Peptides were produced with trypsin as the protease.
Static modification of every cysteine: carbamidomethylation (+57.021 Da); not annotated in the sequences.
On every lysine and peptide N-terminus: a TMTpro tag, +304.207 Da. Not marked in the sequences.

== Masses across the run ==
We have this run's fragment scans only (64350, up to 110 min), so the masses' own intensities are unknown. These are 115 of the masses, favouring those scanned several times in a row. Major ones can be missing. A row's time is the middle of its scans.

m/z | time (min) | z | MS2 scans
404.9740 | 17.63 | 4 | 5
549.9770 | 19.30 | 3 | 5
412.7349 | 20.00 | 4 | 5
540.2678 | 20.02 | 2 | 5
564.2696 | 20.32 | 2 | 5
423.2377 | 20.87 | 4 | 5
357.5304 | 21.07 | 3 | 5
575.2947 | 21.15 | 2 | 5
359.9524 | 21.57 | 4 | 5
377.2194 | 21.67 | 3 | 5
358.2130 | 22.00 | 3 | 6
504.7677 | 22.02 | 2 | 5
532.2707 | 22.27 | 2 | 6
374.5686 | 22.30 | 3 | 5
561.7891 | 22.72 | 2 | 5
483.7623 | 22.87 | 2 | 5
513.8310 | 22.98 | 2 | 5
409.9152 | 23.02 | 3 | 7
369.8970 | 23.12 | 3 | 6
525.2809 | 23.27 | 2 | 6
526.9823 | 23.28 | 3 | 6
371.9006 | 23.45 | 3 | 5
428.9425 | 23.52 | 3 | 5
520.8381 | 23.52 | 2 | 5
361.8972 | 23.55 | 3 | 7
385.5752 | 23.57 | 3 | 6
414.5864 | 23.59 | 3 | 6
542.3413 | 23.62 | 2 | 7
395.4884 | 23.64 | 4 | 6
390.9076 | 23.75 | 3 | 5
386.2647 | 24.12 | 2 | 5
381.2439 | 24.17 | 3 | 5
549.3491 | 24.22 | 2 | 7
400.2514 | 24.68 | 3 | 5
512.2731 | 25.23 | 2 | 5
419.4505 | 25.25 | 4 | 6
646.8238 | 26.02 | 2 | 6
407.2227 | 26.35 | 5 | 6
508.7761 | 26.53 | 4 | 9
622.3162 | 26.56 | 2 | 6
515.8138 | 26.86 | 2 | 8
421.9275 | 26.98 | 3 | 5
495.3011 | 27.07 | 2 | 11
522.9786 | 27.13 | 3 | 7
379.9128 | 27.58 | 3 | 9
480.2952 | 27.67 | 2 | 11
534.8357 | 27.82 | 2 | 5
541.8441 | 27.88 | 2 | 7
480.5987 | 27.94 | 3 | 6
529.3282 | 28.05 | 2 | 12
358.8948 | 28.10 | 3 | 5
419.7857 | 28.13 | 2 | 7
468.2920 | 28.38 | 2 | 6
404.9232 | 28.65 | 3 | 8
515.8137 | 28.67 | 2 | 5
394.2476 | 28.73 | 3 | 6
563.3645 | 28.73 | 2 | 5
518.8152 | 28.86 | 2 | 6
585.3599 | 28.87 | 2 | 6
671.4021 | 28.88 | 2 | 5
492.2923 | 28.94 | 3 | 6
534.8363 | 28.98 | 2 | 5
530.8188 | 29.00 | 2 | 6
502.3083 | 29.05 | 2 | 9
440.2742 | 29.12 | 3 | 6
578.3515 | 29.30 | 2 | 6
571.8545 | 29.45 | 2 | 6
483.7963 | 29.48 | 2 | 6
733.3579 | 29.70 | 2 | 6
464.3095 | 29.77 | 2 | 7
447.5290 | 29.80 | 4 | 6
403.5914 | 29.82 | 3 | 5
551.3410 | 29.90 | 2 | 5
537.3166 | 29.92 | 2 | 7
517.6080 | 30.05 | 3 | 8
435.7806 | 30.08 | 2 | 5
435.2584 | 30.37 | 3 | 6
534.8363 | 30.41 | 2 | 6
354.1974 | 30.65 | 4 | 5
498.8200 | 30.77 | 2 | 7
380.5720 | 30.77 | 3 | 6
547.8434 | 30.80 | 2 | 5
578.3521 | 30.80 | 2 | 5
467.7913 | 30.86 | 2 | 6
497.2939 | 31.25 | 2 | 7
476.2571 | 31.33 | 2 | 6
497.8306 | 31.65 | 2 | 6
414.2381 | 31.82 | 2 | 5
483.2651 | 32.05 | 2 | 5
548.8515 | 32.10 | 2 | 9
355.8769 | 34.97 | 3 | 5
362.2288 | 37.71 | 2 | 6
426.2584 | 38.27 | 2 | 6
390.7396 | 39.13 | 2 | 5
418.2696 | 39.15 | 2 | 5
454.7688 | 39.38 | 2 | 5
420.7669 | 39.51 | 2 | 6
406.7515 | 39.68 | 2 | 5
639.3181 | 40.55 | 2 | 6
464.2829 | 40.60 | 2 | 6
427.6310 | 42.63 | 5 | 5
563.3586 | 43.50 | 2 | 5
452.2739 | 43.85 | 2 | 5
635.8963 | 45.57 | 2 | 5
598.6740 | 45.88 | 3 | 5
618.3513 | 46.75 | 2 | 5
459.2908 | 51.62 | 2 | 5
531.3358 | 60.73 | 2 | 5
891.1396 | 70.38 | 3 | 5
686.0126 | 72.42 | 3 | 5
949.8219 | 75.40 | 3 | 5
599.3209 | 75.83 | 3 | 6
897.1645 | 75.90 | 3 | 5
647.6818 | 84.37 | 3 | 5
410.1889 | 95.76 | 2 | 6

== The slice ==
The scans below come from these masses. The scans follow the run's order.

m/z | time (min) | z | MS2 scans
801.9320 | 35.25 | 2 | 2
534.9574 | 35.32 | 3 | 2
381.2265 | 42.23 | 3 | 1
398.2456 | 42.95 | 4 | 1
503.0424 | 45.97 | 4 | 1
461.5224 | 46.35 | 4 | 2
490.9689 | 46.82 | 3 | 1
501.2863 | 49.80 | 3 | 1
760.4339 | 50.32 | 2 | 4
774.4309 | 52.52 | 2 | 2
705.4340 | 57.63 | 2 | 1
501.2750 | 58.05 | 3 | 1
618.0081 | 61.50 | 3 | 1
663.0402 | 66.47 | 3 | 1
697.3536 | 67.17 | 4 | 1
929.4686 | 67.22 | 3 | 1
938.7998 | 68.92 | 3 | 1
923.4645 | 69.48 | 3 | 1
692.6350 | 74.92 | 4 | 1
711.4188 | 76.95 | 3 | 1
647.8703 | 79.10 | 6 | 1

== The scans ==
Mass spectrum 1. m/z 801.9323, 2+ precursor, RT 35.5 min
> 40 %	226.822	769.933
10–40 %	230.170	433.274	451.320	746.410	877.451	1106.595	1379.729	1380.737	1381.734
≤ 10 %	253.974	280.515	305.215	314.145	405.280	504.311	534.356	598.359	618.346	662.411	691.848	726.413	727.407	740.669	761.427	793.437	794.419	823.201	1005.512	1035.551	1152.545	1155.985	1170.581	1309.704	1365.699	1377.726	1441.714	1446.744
Call: QANQMQM(ox)K [0.99]
Fragment annotation: [(769.933, "prec-CH4SO++"), (877.451, "b5"), (433.274, "b1"), (1106.595, "y7-CH4SO"), (746.410, "b4"), (451.320, "y1"), (534.356, "y2-CH4SO"), (504.311, "b2"), (405.280, "a1"), (1005.512, "b6"), (726.413, "y3"), (1035.551, "y6-CH4SO"), (1170.581, "y7"), (662.411, "y3-CH4SO"), (618.346, "b3"), (598.359, "y2"), (1152.545, "b7"), (305.215, "cleaved tag"), (314.145, "int(ANQ)")]

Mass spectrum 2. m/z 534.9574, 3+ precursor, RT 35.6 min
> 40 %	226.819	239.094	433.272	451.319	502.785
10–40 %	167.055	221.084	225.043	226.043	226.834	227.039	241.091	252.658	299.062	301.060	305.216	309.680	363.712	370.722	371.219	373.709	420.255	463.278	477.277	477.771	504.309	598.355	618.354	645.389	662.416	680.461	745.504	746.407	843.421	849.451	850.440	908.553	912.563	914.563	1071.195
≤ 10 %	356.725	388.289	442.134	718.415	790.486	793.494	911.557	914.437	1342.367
Same neutral mass as scan 1, in a different charge state and at about the same time. Recurring here: that scan's b1, b2, b3, b4, y1 and y2.
Call: QANQMQM(ox)K [0.98]
Fragment annotation: [(433.272, "b1"), (451.319, "y1"), (504.309, "b2"), (746.407, "b4"), (618.354, "b3"), (305.216, "cleaved tag"), (662.416, "y3-CH4SO"), (598.355, "y2"), (363.712, "y3++"), (718.415, "a4")]

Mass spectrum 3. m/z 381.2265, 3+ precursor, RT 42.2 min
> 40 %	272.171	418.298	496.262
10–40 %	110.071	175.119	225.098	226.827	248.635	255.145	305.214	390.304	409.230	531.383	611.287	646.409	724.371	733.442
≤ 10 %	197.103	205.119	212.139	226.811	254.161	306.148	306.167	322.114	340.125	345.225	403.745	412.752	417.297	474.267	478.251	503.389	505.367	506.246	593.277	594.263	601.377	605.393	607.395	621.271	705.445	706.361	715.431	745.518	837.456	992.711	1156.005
Call: LLDSHPR [0.99]
Fragment annotation: [(418.298, "b1"), (272.171, "y2"), (496.262, "y4"), (110.071, "imm H"), (611.287, "y5"), (646.409, "b3"), (390.304, "a1"), (305.214, "cleaved tag"), (175.119, "y1"), (531.383, "b2"), (724.371, "y6"), (225.098, "int(SH)"), (409.230, "y3"), (255.145, "y2-NH3"), (248.635, "y4++"), (733.442, "b4"), (205.119, "y3++"), (197.103, "int(SH-CO)"), (478.251, "y4-H2O"), (715.431, "b4-H2O"), (705.445, "a4"), (594.263, "y5-NH3"), (340.125, "int(DSH)"), (593.277, "y5-H2O"), (254.161, "y2-H2O"), (322.114, "int(DSH-H2O)"), (306.148, "y5++"), (706.361, "y6-H2O"), (503.389, "a2")]

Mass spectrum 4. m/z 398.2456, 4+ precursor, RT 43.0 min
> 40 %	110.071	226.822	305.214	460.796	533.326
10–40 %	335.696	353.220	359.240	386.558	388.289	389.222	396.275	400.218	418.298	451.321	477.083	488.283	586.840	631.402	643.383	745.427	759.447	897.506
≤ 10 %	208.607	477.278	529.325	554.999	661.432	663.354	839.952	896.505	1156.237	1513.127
Call: LDHEIARK [0.99]
Fragment annotation: [(226.822, "y3+++"), (533.326, "b2"), (110.071, "imm H"), (305.214, "cleaved tag"), (460.796, "y5++"), (451.321, "y1"), (335.696, "b3++"), (353.220, "y6+++"), (586.840, "y7++"), (418.298, "b1"), (396.275, "y4++"), (400.218, "b4++"), (661.432, "y3-NH3"), (529.325, "y6++")]

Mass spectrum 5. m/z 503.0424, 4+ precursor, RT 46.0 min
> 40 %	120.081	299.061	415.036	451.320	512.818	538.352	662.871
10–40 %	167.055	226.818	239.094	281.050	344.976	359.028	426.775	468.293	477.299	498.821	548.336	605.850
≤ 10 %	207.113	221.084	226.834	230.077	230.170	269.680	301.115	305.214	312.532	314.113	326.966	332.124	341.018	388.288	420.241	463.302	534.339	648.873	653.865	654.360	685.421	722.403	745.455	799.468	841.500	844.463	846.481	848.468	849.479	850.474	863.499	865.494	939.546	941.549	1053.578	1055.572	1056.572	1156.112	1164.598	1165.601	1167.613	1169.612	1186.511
Call: DKTAAN(deam)NFSK [0.95]
Fragment annotation: [(451.320, "y1"), (538.352, "y2"), (512.818, "b4++"), (662.871, "b7++"), (120.081, "imm F"), (548.336, "b5++"), (477.299, "b3++"), (605.850, "b6++"), (468.293, "b3-H2O++"), (426.775, "b2++"), (685.421, "y3"), (305.214, "cleaved tag"), (654.360, "b7-NH3++"), (420.241, "b1"), (230.077, "int(N(deam)N)"), (653.865, "b7-H2O++"), (269.680, "y2++"), (301.115, "int(AN(deam)N)"), (1056.572, "y7"), (799.468, "y4")]

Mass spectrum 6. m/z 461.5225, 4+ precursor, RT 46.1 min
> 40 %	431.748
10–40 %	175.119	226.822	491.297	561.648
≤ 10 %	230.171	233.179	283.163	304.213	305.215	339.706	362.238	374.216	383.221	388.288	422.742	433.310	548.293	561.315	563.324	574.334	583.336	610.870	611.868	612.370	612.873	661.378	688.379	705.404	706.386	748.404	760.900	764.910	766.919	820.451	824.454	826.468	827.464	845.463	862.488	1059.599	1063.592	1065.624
Call: EKDPSLSFRR [0.99]
Fragment annotation: [(431.748, "y7++"), (491.297, "b3++"), (175.119, "y1"), (862.488, "y7"), (583.336, "b5++"), (548.293, "y4-NH3"), (422.742, "y7-H2O++"), (688.379, "int(PSLSFR)"), (845.463, "y7-NH3"), (748.404, "y6-NH3"), (826.468, "b9-NH3++"), (661.378, "y5-NH3"), (574.334, "b5-H2O++"), (305.215, "cleaved tag"), (339.706, "y5++"), (383.221, "y6++"), (283.163, "y4++"), (374.216, "y6-H2O++")]

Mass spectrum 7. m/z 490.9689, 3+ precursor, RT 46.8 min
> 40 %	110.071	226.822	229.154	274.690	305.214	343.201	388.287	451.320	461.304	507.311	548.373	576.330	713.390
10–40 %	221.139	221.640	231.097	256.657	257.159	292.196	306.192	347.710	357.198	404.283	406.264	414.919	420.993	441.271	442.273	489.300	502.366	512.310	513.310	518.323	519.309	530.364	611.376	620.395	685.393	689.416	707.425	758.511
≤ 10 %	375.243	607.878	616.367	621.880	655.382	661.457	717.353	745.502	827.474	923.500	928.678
Call: VDGHPKPI [0.99]
Fragment annotation: [(576.330, "b3"), (110.071, "imm H"), (229.154, "y2"), (305.214, "cleaved tag"), (713.390, "b4"), (519.309, "b2"), (685.393, "a4"), (758.511, "y4"), (357.198, "b4++"), (404.283, "b1"), (661.457, "y3"), (621.880, "b6++")]

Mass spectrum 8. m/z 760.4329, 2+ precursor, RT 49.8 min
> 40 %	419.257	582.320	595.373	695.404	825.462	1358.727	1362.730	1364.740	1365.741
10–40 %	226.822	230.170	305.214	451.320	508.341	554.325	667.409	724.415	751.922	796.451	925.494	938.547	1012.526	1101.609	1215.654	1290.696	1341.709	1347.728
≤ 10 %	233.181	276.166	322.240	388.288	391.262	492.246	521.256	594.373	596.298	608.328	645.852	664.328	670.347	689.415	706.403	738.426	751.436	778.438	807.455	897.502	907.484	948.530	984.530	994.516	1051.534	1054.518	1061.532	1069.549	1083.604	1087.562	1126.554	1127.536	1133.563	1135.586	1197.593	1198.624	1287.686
Call: NYITESGK [0.99]
Fragment annotation: [(582.320, "b2"), (825.462, "y5"), (695.404, "b3"), (419.257, "b1"), (595.373, "y3"), (925.494, "b5"), (508.341, "y2"), (796.451, "b4"), (554.325, "a2"), (724.415, "y4"), (938.547, "y6"), (1012.526, "b6"), (1101.609, "y7"), (451.320, "y1"), (667.409, "a3"), (305.214, "cleaved tag"), (751.922, "prec-NH3++"), (1069.549, "b7"), (751.436, "prec-H2O++"), (897.502, "a5"), (907.484, "b5-H2O"), (391.262, "a1"), (807.455, "y5-H2O"), (778.438, "b4-H2O"), (706.403, "y4-H2O"), (984.530, "a6"), (994.516, "b6-H2O"), (1083.604, "y7-H2O"), (1051.534, "b7-H2O")]

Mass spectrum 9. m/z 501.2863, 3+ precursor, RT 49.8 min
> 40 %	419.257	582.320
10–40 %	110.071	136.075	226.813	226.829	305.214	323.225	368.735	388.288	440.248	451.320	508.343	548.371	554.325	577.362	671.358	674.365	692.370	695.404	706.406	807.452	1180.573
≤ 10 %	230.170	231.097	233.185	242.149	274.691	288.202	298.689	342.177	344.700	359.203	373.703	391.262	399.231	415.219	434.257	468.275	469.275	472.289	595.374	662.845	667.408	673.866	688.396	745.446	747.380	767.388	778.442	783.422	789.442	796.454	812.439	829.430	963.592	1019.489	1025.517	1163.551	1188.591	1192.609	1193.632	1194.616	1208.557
Compared with scan 8, the neutral mass is about 18.01 Da lighter. Shared peaks include scan 8's b1, b2, b3, b4, y1, y2 and y3. Moved by the same mass: that scan's y4 to 706.406, y5 to 807.452.
Call: NYITE(-h2o)SGK [0.65] or NYITES(-h2o)GK [0.25]
The site of the modification is ambiguous.
Fragment annotation, assuming the first: [(582.320, "b2"), (419.257, "b1"), (554.325, "a2"), (451.320, "y1"), (136.075, "imm Y"), (695.404, "b3"), (305.214, "cleaved tag"), (508.343, "y2"), (706.406, "y4"), (577.362, "y3-H2O"), (807.452, "y5"), (595.374, "y3"), (667.408, "a3"), (688.396, "y4-H2O"), (344.700, "y4-H2O++"), (778.442, "b4-H2O"), (789.442, "y5-H2O"), (391.262, "a1"), (796.454, "b4")]

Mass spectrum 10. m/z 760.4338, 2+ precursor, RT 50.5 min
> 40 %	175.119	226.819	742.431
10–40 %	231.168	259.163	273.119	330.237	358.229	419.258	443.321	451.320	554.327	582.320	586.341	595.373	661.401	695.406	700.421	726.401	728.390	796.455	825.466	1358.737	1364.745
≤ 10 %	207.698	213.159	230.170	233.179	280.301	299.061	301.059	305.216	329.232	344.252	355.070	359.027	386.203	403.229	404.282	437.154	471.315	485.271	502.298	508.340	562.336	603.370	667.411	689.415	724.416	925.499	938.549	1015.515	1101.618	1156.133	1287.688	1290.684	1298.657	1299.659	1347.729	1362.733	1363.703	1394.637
Same precursor as scan 8. Shared peaks include scan 8's b5, y1, y2, y3, y4, y5, y6 and y7.
Call: NYITESGK [0.99]
Fragment annotation: [(419.258, "b1"), (825.466, "y5"), (582.320, "b2"), (695.406, "b3"), (451.320, "y1"), (595.373, "y3"), (554.327, "a2"), (796.455, "b4"), (925.499, "b5"), (508.340, "y2"), (724.416, "y4"), (667.411, "a3"), (1101.618, "y7"), (938.549, "y6"), (305.216, "cleaved tag")]

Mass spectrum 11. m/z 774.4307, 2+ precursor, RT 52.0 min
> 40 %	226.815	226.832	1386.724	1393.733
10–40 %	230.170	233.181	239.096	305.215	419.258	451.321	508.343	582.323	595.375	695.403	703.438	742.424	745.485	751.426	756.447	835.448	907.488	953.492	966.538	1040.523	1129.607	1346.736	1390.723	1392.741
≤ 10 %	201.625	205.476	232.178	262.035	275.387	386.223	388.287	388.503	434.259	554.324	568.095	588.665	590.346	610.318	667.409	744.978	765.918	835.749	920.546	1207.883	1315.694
Compared with scan 10, the neutral mass is about 27.99 Da heavier. Recurring here: scan 10's b1, b2, b3, y1, y2 and y3. Moved by the same mass: that scan's b5 to 953.492, y6 to 966.538, y7 to 1129.607.
Call: NYIT(fo)ESGK [0.85]
Fragment annotation: [(582.323, "b2"), (419.258, "b1"), (595.375, "y3"), (305.215, "cleaved tag"), (451.321, "y1"), (835.448, "y5-H2O"), (695.403, "b3"), (508.343, "y2"), (953.492, "b5"), (966.538, "y6"), (1040.523, "b6"), (1129.607, "y7"), (765.918, "prec-NH3++"), (667.409, "a3"), (554.324, "a2")]

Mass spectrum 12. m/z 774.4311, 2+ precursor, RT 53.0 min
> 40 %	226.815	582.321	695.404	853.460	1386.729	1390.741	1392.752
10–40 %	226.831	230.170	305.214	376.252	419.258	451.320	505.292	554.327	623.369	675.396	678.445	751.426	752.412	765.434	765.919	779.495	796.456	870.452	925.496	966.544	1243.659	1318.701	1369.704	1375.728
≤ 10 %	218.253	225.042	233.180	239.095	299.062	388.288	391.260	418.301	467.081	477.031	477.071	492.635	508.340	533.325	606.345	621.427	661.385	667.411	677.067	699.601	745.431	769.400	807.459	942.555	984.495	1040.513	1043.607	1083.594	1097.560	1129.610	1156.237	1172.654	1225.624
The same precursor as scan 11. A modification may sit on another residue here, which would move the fragments between the two sites. Shared peaks include that scan's b1, b2, b3, y1, y2, y6 and y7.
Call: NYITES(fo)GK [0.90]
Fragment annotation: [(582.321, "b2"), (853.460, "y5"), (695.404, "b3"), (419.258, "b1"), (554.327, "a2"), (451.320, "y1"), (752.412, "y4"), (305.214, "cleaved tag"), (966.544, "y6"), (796.456, "b4"), (925.496, "b5"), (623.369, "y3"), (765.919, "prec-NH3++"), (765.434, "prec-H2O++"), (1129.610, "y7"), (667.411, "a3"), (606.345, "y3-NH3"), (508.340, "y2"), (391.260, "a1")]

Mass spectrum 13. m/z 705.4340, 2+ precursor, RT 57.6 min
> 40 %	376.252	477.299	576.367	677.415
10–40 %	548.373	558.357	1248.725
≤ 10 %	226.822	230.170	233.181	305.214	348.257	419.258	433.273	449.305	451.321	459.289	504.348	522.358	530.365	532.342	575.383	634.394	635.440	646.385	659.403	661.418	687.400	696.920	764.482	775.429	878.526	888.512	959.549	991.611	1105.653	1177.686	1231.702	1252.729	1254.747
Call: NLNELAK [0.90]
Fragment annotation: [(532.342, "b2"), (305.214, "cleaved tag"), (451.321, "y1"), (888.512, "b5"), (775.429, "b4"), (419.258, "b1"), (522.358, "y2"), (959.549, "b6"), (504.348, "a2"), (696.920, "prec-NH3++"), (635.440, "y3"), (646.385, "b3"), (764.482, "y4"), (878.526, "y5"), (991.611, "y6")]

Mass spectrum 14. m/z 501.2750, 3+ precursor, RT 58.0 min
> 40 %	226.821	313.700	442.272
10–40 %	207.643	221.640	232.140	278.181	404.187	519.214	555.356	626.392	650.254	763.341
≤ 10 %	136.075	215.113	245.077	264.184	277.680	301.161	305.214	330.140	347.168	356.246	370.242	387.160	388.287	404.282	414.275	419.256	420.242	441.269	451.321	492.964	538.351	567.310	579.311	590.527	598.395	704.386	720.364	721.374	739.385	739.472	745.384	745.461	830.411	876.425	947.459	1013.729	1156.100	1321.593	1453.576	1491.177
Call: HIAIIMDGN(deam)GR [0.99]
Fragment annotation: [(442.272, "b1"), (313.700, "b3++"), (232.140, "y2"), (650.254, "y6"), (278.181, "b2++"), (626.392, "b3"), (404.187, "y4"), (763.341, "y7"), (519.214, "y5"), (221.640, "b1++"), (555.356, "b2"), (305.214, "cleaved tag"), (414.275, "a1"), (370.242, "b4++"), (947.459, "y9"), (876.425, "y8"), (739.472, "b4"), (387.160, "y4-NH3"), (347.168, "y3"), (330.140, "y3-NH3"), (598.395, "a3"), (215.113, "y2-NH3")]

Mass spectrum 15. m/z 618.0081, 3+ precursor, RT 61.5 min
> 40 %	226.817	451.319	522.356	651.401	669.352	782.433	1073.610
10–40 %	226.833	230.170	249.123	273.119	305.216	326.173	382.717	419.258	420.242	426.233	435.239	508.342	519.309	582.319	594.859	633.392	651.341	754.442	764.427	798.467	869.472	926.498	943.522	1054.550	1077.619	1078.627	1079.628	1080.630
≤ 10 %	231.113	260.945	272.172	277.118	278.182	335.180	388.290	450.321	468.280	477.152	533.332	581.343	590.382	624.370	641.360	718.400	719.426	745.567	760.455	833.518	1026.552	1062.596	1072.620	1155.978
Call: NYSISGQFEAK [0.99]
Fragment annotation: [(522.356, "y2"), (669.352, "b3"), (451.319, "y1"), (651.401, "y3"), (782.433, "b4"), (582.319, "b2"), (798.467, "y4"), (651.341, "b3-H2O"), (419.258, "b1"), (1054.550, "b7"), (305.216, "cleaved tag"), (754.442, "a4"), (249.123, "int(FE-CO)"), (869.472, "b5"), (273.119, "int(SGQ)"), (764.427, "b4-H2O"), (926.498, "b6"), (633.392, "y3-H2O"), (277.118, "int(FE)"), (641.360, "a3"), (1026.552, "a7")]

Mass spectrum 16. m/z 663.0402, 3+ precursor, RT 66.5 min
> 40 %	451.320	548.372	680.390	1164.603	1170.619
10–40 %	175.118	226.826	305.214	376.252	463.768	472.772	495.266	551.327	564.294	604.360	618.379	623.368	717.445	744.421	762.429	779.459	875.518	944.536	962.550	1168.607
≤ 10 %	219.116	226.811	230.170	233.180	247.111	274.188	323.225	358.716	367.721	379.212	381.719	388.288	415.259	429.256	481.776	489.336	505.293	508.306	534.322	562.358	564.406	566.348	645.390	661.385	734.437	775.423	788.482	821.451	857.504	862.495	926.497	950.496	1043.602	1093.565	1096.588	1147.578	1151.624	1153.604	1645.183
Call: AIDGTLSVM(ox)VGGDK [0.99]
Fragment annotation: [(680.390, "y4"), (451.320, "y1"), (944.536, "b7-H2O"), (762.429, "b5"), (875.518, "b6"), (779.459, "y5"), (376.252, "b1"), (623.368, "y3"), (744.421, "b5-H2O"), (604.360, "b3"), (305.214, "cleaved tag"), (962.550, "b7"), (661.385, "b4"), (381.719, "y5-NH3++"), (489.336, "b2"), (857.504, "b6-H2O"), (566.348, "y2"), (734.437, "a5"), (862.495, "y6-CH4SO"), (926.497, "y6"), (1043.602, "b8-H2O")]

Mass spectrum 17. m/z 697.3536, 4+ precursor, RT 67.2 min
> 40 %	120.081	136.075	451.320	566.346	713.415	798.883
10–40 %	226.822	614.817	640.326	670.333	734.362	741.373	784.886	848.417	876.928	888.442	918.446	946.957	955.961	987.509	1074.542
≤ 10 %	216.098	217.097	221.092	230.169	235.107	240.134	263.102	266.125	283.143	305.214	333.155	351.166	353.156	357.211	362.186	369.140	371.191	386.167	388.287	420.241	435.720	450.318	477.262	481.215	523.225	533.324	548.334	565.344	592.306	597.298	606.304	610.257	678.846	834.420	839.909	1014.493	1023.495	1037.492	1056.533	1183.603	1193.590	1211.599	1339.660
Call: DGYTFVSHQQEVGTGYFDK [0.99]
Fragment annotation: [(566.346, "y2"), (798.883, "b11++"), (451.320, "y1"), (713.415, "y3"), (120.081, "imm F"), (136.075, "imm Y"), (734.362, "b10++"), (848.417, "b12++"), (670.333, "b9++"), (987.509, "b6"), (946.957, "b15-H2O++"), (888.442, "b5"), (1074.542, "b7"), (955.961, "b15++"), (876.928, "b13++"), (741.373, "b4"), (640.326, "b3"), (918.446, "b14-H2O++"), (420.241, "b1"), (1211.599, "b8"), (597.298, "b8-H2O++"), (1056.533, "b7-H2O"), (606.304, "b8++"), (839.909, "b12-NH3++"), (357.211, "y3++"), (263.102, "int(FD)"), (305.214, "cleaved tag"), (235.107, "int(FD-CO)"), (477.262, "b2"), (1339.660, "b9"), (386.167, "int(QQE)"), (1193.590, "b8-H2O"), (548.334, "y2-H2O"), (523.225, "int(HQQE)"), (1037.492, "b16++"), (481.215, "int(SHQQ)"), (353.156, "int(SHQ)"), (1183.603, "a8"), (216.098, "int(GTG)"), (221.092, "int(GY)"), (266.125, "int(HQ)")]

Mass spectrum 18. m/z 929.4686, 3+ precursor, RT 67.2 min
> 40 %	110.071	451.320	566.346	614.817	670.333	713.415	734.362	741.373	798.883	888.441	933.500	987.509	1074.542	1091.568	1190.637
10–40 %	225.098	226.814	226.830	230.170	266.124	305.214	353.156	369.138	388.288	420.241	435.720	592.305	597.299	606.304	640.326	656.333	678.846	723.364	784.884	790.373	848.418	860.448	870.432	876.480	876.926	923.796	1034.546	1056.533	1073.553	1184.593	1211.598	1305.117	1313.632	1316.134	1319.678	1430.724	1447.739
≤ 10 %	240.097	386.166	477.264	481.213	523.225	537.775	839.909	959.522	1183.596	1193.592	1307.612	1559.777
The same neutral mass as scan 17, at another charge and at about the same time. Recurring here: scan 17's b9++, b10++, b11++, b12++, b13++, y1, y2 and y3.
Call: DGYTFVSHQQEVGTGYFDK [0.99]
Fragment annotation: [(798.883, "b11++"), (1091.568, "y7"), (451.320, "y1"), (987.509, "b6"), (670.333, "b9++"), (1074.542, "b7"), (888.441, "b5"), (734.362, "b10++"), (713.415, "y3"), (741.373, "b4"), (933.500, "y5"), (110.071, "imm H"), (1190.637, "y8"), (566.346, "y2"), (1056.533, "b7-H2O"), (420.241, "b1"), (848.418, "b12++"), (597.299, "b8-H2O++"), (640.326, "b3"), (1034.546, "y6"), (876.480, "y4"), (606.304, "b8++"), (1319.678, "y9"), (790.373, "b11-NH3++"), (723.364, "b4-H2O"), (860.448, "a5"), (1211.598, "b8"), (353.156, "int(SHQ)"), (266.124, "int(HQ)"), (225.098, "int(SH)"), (305.214, "cleaved tag"), (923.796, "prec-NH3+++"), (1447.739, "y10"), (876.926, "b13++"), (870.432, "b5-H2O"), (1073.553, "y7-H2O"), (839.909, "b12-NH3++"), (481.213, "int(SHQQ)"), (386.166, "int(QQE)"), (537.775, "y7-NH3++"), (523.225, "int(HQQE)"), (477.264, "b2"), (1193.592, "b8-H2O")]

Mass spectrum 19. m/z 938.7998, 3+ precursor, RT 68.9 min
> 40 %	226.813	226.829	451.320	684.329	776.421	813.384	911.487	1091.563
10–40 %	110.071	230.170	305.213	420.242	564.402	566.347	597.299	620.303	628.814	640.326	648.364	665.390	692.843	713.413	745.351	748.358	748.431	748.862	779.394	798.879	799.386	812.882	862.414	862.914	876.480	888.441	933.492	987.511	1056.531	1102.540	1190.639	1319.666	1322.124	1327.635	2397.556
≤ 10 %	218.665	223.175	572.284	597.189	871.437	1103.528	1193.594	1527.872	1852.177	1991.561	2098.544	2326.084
Compared with scan 17, the neutral mass is about 27.99 Da heavier. The peaks in common include scan 17's b1, b3, b5, b6, y1, y2 and y3. Shifted by that mass, divided by the ion's charge: that scan's b7 to 1102.540, b8++ to 620.303, b9++ to 684.329, b10++ to 748.358, b11++ to 812.882.
Call: DGYTFVS(fo)HQQEVGTGYFDK [0.90]
Fragment annotation: [(451.320, "y1"), (813.384, "b11++ M+1"), (684.329, "b9++"), (1091.563, "y7"), (987.511, "b6"), (748.862, "b10++ M+1"), (812.882, "b11++"), (888.441, "b5"), (748.358, "b10++"), (933.492, "y5"), (566.347, "y2"), (110.071, "imm H"), (420.242, "b1"), (876.480, "y4"), (713.413, "y3"), (862.914, "b12++ M+1"), (1319.666, "y9"), (620.303, "b8++"), (1190.639, "y8"), (1102.540, "b7"), (640.326, "b3"), (862.414, "b12++"), (779.394, "y11-H2O++"), (305.213, "cleaved tag")]

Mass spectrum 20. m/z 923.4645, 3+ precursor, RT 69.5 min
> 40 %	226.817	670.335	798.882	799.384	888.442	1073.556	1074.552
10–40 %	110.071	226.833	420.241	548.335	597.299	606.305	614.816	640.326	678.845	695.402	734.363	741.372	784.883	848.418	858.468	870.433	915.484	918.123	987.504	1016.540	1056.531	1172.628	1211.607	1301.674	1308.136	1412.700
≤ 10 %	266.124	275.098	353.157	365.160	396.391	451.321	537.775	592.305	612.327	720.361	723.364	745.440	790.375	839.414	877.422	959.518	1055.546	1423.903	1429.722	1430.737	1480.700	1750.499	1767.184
Against scan 18, this peptide measures about 18.01 Da lighter. Recurring here: that scan's b7, b8, b8++, b9++, b10++, b11++, b12++ and y1. Moved by the same mass: scan 18's y2 to 548.335, y3 to 695.402, y4 to 858.468, y5 to 915.484, y6 to 1016.540.
Call: DGYTFVSHQQEVGTGYFD(-h2o)K [0.90]
Fragment annotation: [(799.384, "b11++ M+1"), (1074.552, "b7"), (1073.556, "y7"), (670.335, "b9++"), (888.442, "b5"), (798.882, "b11++"), (734.363, "b10++"), (987.504, "b6"), (915.484, "y5"), (741.372, "b4"), (695.402, "y3"), (420.241, "b1"), (1056.531, "b7-H2O"), (1172.628, "y8"), (110.071, "imm H"), (848.418, "b12++"), (548.335, "y2"), (606.305, "b8++"), (1301.674, "y9"), (1412.700, "y10-NH3"), (1211.607, "b8"), (597.299, "b8-H2O++"), (640.326, "b3"), (858.468, "y4"), (870.433, "b5-H2O"), (1016.540, "y6"), (1430.737, "y10 M+1"), (353.157, "int(SHQ)"), (451.321, "y1"), (839.414, "b12-H2O++"), (723.364, "b4-H2O"), (612.327, "a3"), (790.375, "b11-NH3++"), (1429.722, "y10"), (959.518, "a6"), (266.124, "int(HQ)"), (1055.546, "y7-H2O")]

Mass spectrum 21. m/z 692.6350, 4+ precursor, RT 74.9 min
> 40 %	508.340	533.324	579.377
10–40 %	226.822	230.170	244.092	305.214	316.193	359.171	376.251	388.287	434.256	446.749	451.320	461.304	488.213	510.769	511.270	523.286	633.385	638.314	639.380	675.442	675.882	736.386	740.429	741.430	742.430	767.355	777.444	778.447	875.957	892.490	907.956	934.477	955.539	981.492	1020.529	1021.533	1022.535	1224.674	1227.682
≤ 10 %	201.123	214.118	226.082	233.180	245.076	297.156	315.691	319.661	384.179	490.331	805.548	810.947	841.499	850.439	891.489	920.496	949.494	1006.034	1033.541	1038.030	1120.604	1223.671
Call: AM(ox)DEQGKSLDDFLIKQ with an M+1 precursor [0.99]
Fragment annotation: [(579.377, "y2"), (907.956, "b11++"), (305.214, "cleaved tag"), (639.380, "y8-H2O++"), (638.314, "b3"), (523.286, "b2"), (767.355, "b4"), (675.442, "y3-NH3"), (981.492, "b12++"), (376.251, "b1"), (736.386, "b8++"), (1038.030, "b13++"), (850.439, "b10++"), (805.548, "y4")]

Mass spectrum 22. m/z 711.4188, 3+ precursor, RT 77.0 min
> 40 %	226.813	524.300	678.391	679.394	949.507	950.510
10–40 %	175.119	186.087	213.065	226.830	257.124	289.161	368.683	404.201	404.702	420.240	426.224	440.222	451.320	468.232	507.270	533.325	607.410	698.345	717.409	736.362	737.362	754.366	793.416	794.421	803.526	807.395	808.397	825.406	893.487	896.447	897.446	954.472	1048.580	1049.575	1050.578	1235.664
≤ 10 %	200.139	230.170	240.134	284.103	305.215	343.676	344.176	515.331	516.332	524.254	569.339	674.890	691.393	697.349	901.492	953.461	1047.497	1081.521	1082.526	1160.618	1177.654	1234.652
Call: DIPSPSITDVPVGVK [0.90]
Fragment annotation: [(451.320, "y1"), (420.240, "b1"), (717.409, "b4"), (803.526, "y5"), (607.410, "y3"), (533.325, "b2"), (305.215, "cleaved tag"), (901.492, "b6")]

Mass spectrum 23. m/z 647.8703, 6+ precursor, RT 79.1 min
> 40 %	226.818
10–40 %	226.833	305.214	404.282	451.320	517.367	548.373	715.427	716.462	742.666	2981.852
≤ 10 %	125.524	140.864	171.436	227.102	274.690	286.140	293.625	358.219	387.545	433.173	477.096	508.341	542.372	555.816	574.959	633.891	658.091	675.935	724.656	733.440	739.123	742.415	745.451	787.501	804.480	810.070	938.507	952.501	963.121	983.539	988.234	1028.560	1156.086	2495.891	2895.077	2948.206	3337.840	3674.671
Call: no peptide assigned

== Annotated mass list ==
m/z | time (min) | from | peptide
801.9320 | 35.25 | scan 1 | QANQMQM(ox)K
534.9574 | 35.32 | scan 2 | QANQMQM(ox)K
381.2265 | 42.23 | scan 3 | LLDSHPR
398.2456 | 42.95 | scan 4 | LDHEIARK
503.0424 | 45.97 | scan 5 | DKTAAN(deam)NFSK
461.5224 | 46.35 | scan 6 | EKDPSLSFRR
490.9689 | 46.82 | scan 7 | VDGHPKPI
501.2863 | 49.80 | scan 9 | NYITE(-h2o)SGK (site uncertain)
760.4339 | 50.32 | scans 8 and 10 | NYITESGK
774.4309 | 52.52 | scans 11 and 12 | NYITES(fo)GK
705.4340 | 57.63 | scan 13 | NLNELAK
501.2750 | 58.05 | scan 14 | HIAIIMDGN(deam)GR
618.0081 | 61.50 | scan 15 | NYSISGQFEAK
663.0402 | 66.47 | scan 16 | AIDGTLSVM(ox)VGGDK
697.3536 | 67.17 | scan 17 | DGYTFVSHQQEVGTGYFDK
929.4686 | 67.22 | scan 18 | DGYTFVSHQQEVGTGYFDK
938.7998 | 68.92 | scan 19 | DGYTFVS(fo)HQQEVGTGYFDK
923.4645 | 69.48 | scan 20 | DGYTFVSHQQEVGTGYFD(-h2o)K
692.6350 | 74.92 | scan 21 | AM(ox)DEQGKSLDDFLIKQ with an M+1 precursor
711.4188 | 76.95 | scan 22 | DIPSPSITDVPVGVK
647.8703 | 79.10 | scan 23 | unknown